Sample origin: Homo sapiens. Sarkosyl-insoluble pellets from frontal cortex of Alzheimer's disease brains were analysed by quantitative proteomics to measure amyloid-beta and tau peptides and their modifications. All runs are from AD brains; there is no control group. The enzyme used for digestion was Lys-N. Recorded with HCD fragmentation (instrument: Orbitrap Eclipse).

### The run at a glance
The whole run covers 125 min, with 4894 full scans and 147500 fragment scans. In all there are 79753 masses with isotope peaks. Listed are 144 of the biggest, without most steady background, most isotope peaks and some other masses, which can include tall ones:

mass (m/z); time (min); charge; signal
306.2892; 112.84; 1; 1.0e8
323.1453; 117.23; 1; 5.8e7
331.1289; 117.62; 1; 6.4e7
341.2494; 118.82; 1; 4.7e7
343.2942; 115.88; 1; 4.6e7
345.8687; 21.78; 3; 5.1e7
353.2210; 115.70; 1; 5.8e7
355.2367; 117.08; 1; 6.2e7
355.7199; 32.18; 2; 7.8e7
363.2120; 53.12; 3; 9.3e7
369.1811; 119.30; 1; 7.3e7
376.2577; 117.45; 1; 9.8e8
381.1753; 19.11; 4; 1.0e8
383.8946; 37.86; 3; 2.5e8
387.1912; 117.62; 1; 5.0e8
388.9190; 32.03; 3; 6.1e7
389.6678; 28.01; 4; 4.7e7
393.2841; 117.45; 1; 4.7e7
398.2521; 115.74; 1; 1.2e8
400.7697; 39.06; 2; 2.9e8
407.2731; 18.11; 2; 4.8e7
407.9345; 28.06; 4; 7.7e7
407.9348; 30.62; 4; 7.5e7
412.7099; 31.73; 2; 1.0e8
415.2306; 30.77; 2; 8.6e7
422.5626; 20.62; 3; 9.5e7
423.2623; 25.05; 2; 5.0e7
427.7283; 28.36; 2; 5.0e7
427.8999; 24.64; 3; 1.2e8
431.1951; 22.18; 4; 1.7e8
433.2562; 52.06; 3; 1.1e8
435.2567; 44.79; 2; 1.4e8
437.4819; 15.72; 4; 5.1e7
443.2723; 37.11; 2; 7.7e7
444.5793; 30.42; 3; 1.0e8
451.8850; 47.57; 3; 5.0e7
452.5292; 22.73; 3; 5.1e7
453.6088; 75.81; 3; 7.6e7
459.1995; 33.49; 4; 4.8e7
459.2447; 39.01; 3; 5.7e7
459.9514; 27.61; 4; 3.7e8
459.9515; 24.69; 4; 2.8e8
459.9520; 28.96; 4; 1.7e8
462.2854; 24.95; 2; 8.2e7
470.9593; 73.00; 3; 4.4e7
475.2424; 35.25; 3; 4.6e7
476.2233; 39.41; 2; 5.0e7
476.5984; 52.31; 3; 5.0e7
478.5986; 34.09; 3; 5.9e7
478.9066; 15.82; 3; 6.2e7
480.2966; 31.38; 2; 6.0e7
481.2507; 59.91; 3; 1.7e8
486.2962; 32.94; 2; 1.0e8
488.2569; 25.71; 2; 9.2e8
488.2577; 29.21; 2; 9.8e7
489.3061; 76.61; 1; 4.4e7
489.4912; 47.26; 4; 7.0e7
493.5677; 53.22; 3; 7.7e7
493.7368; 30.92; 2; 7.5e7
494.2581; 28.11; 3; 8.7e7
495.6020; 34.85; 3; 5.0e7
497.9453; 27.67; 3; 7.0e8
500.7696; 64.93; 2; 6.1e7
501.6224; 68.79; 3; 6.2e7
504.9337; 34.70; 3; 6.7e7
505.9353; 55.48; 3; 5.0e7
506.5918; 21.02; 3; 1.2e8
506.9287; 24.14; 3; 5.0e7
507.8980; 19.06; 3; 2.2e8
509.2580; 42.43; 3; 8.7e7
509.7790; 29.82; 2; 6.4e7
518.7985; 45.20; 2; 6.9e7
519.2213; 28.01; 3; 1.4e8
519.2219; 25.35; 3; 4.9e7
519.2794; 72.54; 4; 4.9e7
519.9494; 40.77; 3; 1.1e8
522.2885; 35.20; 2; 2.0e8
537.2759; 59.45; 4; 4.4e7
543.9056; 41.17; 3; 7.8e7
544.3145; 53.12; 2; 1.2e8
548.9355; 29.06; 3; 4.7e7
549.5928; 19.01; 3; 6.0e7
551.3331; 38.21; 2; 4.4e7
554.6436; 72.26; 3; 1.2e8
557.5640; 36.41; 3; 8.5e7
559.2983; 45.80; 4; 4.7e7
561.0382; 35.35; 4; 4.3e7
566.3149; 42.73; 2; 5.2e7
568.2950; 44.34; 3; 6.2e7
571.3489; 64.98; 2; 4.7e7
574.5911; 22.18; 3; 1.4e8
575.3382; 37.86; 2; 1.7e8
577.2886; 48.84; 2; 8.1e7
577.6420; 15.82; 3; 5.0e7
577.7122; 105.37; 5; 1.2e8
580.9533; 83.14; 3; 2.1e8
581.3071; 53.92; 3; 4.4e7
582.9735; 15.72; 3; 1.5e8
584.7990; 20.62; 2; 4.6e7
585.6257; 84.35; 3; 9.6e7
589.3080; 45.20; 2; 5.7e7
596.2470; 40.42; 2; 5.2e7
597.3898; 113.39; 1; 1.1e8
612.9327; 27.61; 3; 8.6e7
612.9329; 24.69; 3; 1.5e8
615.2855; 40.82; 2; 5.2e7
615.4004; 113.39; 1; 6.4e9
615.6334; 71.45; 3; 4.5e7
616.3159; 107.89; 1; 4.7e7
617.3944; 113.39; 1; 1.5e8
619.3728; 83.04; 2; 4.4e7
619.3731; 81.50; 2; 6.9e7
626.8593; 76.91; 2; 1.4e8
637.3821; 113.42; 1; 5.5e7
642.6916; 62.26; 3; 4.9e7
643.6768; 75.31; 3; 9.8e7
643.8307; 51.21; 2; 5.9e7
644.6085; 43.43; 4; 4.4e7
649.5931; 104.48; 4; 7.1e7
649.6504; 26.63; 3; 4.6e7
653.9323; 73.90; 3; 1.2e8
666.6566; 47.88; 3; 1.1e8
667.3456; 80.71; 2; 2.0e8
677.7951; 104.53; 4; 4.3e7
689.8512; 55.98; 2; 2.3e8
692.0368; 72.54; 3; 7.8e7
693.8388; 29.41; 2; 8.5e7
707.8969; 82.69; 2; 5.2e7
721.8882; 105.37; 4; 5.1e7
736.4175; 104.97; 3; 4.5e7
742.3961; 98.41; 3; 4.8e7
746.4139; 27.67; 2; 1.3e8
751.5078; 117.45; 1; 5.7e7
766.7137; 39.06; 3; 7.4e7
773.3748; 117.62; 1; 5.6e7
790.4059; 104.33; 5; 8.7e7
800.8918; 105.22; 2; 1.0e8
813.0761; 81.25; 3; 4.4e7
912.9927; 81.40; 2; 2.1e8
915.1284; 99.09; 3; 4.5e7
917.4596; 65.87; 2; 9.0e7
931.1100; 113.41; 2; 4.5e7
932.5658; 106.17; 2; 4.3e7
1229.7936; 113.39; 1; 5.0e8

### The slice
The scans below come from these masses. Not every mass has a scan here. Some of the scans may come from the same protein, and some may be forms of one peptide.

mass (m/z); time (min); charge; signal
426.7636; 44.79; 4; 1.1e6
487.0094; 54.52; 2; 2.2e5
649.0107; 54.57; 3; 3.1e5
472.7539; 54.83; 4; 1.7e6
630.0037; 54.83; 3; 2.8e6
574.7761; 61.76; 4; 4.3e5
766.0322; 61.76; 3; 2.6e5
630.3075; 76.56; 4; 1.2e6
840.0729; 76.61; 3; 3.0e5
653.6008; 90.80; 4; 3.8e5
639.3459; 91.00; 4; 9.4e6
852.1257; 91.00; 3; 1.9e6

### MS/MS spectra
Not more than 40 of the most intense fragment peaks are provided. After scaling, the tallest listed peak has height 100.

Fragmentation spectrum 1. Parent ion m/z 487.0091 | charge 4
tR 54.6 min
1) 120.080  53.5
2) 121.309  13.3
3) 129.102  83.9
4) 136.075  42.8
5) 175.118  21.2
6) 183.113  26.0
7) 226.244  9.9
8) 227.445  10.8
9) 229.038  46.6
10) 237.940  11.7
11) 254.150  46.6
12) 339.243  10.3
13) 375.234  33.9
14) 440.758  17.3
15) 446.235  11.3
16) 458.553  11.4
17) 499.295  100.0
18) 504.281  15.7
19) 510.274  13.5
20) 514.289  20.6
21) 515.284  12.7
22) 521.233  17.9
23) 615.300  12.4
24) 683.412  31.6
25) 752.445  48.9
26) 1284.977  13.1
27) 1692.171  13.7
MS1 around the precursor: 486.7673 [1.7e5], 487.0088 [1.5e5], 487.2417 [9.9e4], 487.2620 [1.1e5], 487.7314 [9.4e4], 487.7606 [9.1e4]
Potential peptides:
1. KPIK(+57.02)PMQFLGDEETVR [30%]
2. something else [70%]
From: Phosphoglycerate mutase 1 (PGAM1, P18669), if the peptide is right
Peak annotations:
immonium F: 120.08
y1: 175.12
b3: 339.24
y3: 375.23
b7++: 440.76
int(QFLG): 446.24
y4: 504.28
b8++: 514.29
y5-H2O: 615.30
b6: 752.45

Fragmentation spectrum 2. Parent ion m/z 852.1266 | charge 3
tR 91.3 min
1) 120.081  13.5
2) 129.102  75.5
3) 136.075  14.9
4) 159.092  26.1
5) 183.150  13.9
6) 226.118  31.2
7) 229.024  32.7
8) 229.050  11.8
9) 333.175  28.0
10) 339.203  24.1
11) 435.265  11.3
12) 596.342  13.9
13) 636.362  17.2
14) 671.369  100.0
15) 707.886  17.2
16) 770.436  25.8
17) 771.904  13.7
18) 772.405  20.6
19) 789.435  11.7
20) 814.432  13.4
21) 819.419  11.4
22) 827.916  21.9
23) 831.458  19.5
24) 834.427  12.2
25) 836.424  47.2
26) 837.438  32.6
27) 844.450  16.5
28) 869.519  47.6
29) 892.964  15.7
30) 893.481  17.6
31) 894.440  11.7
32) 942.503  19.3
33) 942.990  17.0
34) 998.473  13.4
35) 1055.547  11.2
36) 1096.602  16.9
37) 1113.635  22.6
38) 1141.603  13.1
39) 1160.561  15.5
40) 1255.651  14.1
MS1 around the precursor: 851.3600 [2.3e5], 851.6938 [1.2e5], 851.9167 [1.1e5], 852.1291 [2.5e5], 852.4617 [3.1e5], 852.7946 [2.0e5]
Potential peptides:
1. KDTIARALPFWNEEIVPQIKEG [90%]
From: Phosphoglycerate mutase 1 (PGAM1, P18669) (or a close relative)
Peak annotations:
immonium F: 120.08
immonium W: 159.09
b2-H2O: 226.12
y3: 333.18
int(PQI): 339.20
b8++: 435.27
int(PQIKE): 596.34
y6: 671.37
y7: 770.44
b13++: 771.90
b13++ 13C: 772.41
b14-NH3++: 827.92
y14-H2O++: 834.43
b14++: 836.42
b8: 869.52
b15++: 892.96
b16++: 942.50
b10-NH3: 1096.60
b10: 1113.64
y10: 1141.60
y11: 1255.65

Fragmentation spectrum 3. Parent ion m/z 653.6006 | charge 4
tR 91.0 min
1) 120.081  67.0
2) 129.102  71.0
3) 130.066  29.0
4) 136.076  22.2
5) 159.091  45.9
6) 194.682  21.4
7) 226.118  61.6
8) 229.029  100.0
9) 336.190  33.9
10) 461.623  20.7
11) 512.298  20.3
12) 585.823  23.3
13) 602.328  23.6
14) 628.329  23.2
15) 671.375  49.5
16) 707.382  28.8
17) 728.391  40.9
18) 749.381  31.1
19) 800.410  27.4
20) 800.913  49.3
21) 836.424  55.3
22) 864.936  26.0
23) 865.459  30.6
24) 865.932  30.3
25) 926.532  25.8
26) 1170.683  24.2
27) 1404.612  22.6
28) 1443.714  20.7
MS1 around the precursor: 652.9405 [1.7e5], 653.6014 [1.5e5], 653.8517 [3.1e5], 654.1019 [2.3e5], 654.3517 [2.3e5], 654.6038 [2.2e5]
Potential peptides:
1. KD(+57.02)TIARALPFWNEEIVPQIKEG [30%]
2. something else [70%]
From: Phosphoglycerate mutase 1 (PGAM1, P18669) (or a close relative), if the peptide is right
Peak annotations:
immonium F: 120.08
immonium W: 159.09
y6++: 336.19
b9++: 512.30
y11++: 628.33
y6: 671.38
b13++: 800.41
b13++ 13C: 800.91
b14++: 864.94
b8: 926.53
b10: 1170.68

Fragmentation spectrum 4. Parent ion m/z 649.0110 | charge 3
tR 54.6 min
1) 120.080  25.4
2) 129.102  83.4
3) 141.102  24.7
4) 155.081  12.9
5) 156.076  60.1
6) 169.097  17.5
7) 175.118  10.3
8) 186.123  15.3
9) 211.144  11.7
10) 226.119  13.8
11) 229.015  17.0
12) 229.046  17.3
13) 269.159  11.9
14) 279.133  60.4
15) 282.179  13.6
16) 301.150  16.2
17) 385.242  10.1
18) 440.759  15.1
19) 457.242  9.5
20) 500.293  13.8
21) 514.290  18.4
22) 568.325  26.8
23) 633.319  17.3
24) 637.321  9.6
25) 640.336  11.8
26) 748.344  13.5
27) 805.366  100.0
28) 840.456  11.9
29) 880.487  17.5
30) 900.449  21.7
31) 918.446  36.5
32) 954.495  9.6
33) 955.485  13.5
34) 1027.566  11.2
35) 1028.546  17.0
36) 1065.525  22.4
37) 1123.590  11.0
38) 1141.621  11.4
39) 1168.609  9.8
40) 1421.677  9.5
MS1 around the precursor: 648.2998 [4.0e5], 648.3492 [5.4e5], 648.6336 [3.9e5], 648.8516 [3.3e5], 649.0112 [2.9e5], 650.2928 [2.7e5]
Potential peptides:
1. K(+57.02)PIKPMQFLGDEETVR [15%]
2. (+57.02)-KPIKPMQFLGDEETVR [15%]
3. KPIK(+57.02)PMQFLGDEETVR [10%]
4. something else [60%]
From: Phosphoglycerate mutase 1 (PGAM1, P18669), if the peptide is right
Peak annotations, assuming the first:
immonium F: 120.08
y1: 175.12
b7++: 440.76
b8++: 514.29
y5: 633.32
y6: 748.34
y7: 805.37
y8-H2O: 900.45
y8: 918.45
b8: 1027.57
y9: 1065.53
y12: 1421.68

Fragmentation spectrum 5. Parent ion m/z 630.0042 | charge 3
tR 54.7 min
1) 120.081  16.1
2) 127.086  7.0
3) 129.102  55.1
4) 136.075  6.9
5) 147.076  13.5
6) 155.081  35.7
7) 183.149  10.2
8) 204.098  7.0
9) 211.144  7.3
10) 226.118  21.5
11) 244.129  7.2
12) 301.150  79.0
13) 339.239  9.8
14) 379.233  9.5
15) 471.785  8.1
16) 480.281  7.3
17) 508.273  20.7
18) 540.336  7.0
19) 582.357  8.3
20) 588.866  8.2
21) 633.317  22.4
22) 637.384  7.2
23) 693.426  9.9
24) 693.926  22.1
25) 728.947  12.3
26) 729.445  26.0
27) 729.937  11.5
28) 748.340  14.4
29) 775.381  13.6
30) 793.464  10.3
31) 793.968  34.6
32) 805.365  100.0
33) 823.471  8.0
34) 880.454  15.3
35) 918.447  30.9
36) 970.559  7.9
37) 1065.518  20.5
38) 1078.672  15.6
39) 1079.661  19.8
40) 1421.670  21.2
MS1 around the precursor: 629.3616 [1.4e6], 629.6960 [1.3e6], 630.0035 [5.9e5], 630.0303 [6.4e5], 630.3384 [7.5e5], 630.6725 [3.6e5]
Potential peptides:
1. KPIKPMQFLGDEETVR [99%]
From: Phosphoglycerate mutase 1 (PGAM1, P18669)
Peak annotations:
immonium F: 120.08
y4-NH3++: 244.13
b3: 339.24
y5: 633.32
y6: 748.34
y13++: 775.38
y7: 805.37
b7: 823.47
y15++: 880.45
y8: 918.45
b8: 970.56
y9: 1065.52
y12: 1421.67

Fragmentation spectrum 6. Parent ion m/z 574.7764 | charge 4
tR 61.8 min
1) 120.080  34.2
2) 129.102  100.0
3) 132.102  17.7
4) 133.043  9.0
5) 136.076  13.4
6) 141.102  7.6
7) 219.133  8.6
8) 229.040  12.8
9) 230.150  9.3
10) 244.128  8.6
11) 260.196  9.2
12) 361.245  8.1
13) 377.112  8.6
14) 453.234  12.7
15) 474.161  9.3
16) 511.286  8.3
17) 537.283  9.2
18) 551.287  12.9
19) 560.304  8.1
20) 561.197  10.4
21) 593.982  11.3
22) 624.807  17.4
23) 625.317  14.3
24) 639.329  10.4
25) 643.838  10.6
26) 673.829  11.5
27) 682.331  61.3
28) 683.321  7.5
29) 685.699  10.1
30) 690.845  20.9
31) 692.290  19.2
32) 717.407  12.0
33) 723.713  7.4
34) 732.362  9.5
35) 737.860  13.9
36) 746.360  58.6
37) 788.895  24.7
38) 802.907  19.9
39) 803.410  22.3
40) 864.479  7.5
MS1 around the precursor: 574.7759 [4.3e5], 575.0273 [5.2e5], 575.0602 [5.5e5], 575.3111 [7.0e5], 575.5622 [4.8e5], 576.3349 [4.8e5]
Potential peptides:
1. KDRRYADLTEDQLPSC(+57.02)ESL [90%]
From: Phosphoglycerate mutase 1 (PGAM1, P18669)
Peak annotations:
y1: 132.10
immonium C(cam): 133.04
immonium Y: 136.08
y2: 219.13
b2: 244.13
int(SC(+57.02)E): 377.11
b7++: 453.23
int(PSC(+57.02)E): 474.16
b9-H2O++: 551.29
b9++: 560.30
int(PSC(+57.02)ES): 561.20
b11-NH3++: 673.83
b11++: 682.33
y6: 692.29
b12++: 746.36
b13++: 802.91
b13++ 13C: 803.41

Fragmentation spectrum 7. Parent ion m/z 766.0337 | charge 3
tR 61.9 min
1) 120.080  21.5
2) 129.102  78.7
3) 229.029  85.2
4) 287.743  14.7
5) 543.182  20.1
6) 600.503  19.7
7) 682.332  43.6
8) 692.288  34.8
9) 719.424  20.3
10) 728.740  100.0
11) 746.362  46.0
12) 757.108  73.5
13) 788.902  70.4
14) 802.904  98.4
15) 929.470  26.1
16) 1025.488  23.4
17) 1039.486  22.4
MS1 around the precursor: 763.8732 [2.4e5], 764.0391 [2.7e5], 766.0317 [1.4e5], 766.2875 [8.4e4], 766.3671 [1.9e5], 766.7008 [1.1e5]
The same neutral mass as scan 6, at another charge and at about the same time. The peaks in common include that scan's b11++, b12++, b13++ and y6.
Potential peptides:
1. KDRRYADLTEDQLPSC(+57.02)ESL [60%]
2. something else [40%]
From: Phosphoglycerate mutase 1 (PGAM1, P18669), if the peptide is right
Peak annotations:
b11++: 682.33
y6: 692.29
b12++: 746.36
b13++: 802.90
b17++: 1039.49

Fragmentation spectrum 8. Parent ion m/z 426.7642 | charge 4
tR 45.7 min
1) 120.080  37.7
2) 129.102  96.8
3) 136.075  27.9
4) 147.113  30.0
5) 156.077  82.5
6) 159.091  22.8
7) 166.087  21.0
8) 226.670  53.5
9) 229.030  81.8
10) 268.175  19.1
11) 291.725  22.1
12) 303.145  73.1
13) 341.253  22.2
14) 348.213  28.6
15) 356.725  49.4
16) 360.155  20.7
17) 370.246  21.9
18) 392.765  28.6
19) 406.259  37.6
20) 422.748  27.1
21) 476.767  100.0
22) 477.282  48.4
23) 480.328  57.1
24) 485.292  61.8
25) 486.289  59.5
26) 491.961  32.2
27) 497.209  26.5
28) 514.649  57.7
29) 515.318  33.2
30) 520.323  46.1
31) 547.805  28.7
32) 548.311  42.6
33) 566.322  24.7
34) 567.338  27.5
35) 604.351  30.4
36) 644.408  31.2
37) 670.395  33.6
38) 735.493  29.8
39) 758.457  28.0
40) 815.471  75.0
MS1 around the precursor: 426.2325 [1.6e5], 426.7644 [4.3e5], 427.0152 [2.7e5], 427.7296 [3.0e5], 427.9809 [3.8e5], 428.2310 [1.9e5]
Potential peptides:
1. KRVLIAAHGNSLRGIV [90%]
From: Phosphoglycerate mutase 1 (PGAM1, P18669) (or a close relative)
Peak annotations:
b2-NH3: 268.18
y9++: 476.77
b4-NH3: 480.33
b14+++: 491.96
y11++: 547.81
y12++: 604.35
y6: 644.41
b7-NH3: 735.49
y7: 758.46
y8: 815.47

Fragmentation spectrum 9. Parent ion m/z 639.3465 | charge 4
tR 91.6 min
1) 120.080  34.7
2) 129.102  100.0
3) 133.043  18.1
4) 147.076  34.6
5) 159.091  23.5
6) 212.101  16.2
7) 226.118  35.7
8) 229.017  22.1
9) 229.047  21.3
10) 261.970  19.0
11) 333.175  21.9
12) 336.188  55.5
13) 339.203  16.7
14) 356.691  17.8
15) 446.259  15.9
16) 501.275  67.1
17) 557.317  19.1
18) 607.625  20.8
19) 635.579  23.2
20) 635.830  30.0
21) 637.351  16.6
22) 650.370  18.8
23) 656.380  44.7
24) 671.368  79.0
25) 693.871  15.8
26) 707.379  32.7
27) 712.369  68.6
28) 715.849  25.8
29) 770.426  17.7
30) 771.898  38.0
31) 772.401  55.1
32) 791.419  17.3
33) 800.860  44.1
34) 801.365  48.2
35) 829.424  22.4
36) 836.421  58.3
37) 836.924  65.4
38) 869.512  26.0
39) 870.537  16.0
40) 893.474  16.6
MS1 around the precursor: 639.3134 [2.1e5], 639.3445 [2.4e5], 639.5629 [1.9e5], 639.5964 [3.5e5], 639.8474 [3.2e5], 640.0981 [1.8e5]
The same neutral mass as scan 2, at another charge and at about the same time. Recurring here: scan 2's b8, b13++, b14++, y3, y6 and y7.
Potential peptides:
1. KDTIARALPFWNEEIVPQIKEG [90%]
From: Phosphoglycerate mutase 1 (PGAM1, P18669) (or a close relative)
Peak annotations:
immonium F: 120.08
immonium W: 159.09
b2-H2O: 226.12
y3: 333.18
y6++: 336.19
y4: 446.26
b10++: 557.32
b11++: 650.37
y6: 671.37
b12++: 707.38
y12-H2O++: 712.37
y7: 770.43
b13++: 771.90
b13++ 13C: 772.40
b14++: 836.42
b14++ 13C: 836.92
b8: 869.51

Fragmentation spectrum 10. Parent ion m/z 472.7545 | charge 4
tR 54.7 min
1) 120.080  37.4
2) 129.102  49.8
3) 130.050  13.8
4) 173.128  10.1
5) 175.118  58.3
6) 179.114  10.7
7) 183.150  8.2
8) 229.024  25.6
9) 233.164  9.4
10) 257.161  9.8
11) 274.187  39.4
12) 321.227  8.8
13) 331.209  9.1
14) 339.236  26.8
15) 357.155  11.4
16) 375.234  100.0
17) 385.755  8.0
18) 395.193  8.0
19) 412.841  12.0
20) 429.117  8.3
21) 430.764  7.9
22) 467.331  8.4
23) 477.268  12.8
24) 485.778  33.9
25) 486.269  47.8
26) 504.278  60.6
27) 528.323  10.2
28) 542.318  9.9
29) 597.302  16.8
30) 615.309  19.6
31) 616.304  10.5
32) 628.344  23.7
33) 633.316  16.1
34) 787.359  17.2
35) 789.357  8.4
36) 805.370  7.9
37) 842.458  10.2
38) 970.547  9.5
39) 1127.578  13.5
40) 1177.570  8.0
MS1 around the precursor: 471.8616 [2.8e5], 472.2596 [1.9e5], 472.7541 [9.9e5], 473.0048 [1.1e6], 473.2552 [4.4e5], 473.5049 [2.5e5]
The same neutral mass as scan 5, at another charge and at about the same time. The peaks in common include scan 5's b3, b8, y5 and y7.
Potential peptides:
1. KPIKPMQFLGDEETVR [99%]
From: Phosphoglycerate mutase 1 (PGAM1, P18669)
Peak annotations:
immonium F: 120.08
y1: 175.12
y3-H2O++: 179.11
y2-NH3: 257.16
y2: 274.19
b3-H2O: 321.23
b3: 339.24
int(PMQ): 357.16
y3: 375.23
b4: 467.33
b8-NH3++: 477.27
b8++: 485.78
y4-H2O: 486.27
y4: 504.28
b9++: 542.32
y5-H2O: 615.31
b11++: 628.34
y5: 633.32
y7-H2O: 787.36
y7: 805.37
b8: 970.55

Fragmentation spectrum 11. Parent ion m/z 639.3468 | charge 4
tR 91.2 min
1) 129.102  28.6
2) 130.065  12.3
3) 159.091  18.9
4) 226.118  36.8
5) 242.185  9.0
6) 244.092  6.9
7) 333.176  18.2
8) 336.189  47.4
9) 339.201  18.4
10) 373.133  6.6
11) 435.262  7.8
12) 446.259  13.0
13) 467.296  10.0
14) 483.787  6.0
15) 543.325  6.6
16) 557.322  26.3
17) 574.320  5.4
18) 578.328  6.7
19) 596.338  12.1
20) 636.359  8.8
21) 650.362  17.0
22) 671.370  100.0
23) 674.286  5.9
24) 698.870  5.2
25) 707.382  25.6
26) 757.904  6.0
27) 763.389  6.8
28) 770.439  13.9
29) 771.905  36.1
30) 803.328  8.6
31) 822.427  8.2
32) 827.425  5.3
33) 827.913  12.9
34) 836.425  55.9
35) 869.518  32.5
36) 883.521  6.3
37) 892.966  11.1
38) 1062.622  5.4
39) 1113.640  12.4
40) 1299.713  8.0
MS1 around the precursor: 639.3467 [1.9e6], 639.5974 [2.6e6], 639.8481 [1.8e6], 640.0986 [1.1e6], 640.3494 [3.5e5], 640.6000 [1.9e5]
Same neutral mass as scan 2, at another charge and at about the same time. Shared peaks include scan 2's b8++, b10, b13++, b14++, b15++, y3, y6 and y7.
Potential peptides:
1. KDTIARALPFWNEEIVPQIKEG [99%]
From: Phosphoglycerate mutase 1 (PGAM1, P18669) (or a close relative)
Peak annotations:
immonium W: 159.09
b2-H2O: 226.12
int(IK): 242.19
int(NE): 244.09
y3: 333.18
y6++: 336.19
int(PQI): 339.20
int(NEE): 373.13
b8++: 435.26
y4: 446.26
int(PQIK): 467.30
b9++: 483.79
b10++: 557.32
y5: 574.32
int(PQIKE): 596.34
b11++: 650.36
y6: 671.37
int(PFWNE): 674.29
b12-NH3++: 698.87
b12++: 707.38
b13-NH3++: 763.39
y7: 770.44
b13++: 771.91
int(PFWNEE): 803.33
b14-H2O++: 827.43
b14-NH3++: 827.91
b14++: 836.43
b8: 869.52
y8: 883.52
b15++: 892.97
b10: 1113.64
b11: 1299.71

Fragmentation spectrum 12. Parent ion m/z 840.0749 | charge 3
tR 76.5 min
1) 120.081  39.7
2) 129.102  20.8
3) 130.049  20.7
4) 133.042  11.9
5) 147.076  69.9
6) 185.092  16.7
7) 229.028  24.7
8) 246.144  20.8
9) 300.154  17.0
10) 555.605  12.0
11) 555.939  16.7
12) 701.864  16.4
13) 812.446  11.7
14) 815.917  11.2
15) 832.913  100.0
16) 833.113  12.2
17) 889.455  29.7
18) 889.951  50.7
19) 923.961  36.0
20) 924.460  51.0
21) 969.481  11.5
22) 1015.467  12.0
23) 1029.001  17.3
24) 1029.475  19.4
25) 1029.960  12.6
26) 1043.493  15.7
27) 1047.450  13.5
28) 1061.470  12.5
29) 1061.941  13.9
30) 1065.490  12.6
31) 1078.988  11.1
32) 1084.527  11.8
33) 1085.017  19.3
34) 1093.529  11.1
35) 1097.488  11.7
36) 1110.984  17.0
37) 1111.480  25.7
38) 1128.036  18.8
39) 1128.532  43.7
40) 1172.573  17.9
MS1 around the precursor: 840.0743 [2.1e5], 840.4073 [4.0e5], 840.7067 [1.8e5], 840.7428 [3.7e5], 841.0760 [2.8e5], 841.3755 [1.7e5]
Potential peptides:
1. KRGGQALRDAGYEFDIC(+57.02)FTSVQ [90%]
From: Phosphoglycerate mutase 1 (PGAM1, P18669)
Peak annotations:
immonium F: 120.08
y1-NH3: 130.05
immonium C(cam): 133.04
y1: 147.08
y2: 246.14
b13++: 701.86
b15++: 832.91
b16++: 889.46
b16++ 13C: 889.95
b19-H2O++: 1084.53
b19-NH3++: 1085.02
b19++: 1093.53
b20-H2O++: 1128.04
b20-NH3++: 1128.53

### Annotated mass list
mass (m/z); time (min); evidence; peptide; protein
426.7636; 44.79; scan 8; KRVLIAAHGNSLRGIV; PGAM1 (or a close relative)
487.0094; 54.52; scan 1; KPIK(+57.02)PMQFLGDEETVR (only a guess); PGAM1, if the peptide is right
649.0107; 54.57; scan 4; K(+57.02)PIKPMQFLGDEETVR (only a guess); PGAM1, if the peptide is right
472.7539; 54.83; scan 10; KPIKPMQFLGDEETVR; PGAM1
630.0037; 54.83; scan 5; KPIKPMQFLGDEETVR; PGAM1
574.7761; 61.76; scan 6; KDRRYADLTEDQLPSC(+57.02)ESL; PGAM1
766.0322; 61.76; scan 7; KDRRYADLTEDQLPSC(+57.02)ESL (uncertain); PGAM1, if the peptide is right
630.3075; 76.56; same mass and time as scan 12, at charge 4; KRGGQALRDAGYEFDIC(+57.02)FTSVQ; PGAM1
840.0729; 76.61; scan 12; KRGGQALRDAGYEFDIC(+57.02)FTSVQ; PGAM1
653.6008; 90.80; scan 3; KD(+57.02)TIARALPFWNEEIVPQIKEG (only a guess); PGAM1 (or a close relative), if the peptide is right
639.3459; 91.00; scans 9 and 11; KDTIARALPFWNEEIVPQIKEG; PGAM1 (or a close relative)
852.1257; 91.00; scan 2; KDTIARALPFWNEEIVPQIKEG; PGAM1 (or a close relative)

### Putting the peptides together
- Scans 2, 5, 6, 8, 9, 10, 11 and 12: 5 peptides of Phosphoglycerate mutase 1 (PGAM1, P18669). These scans cover residues 39-60, 138-194 and 225-240 of its 254 residues. 2 of the peptides could also come from a close relative. Scans 1, 3, 4 and 7 may belong here too.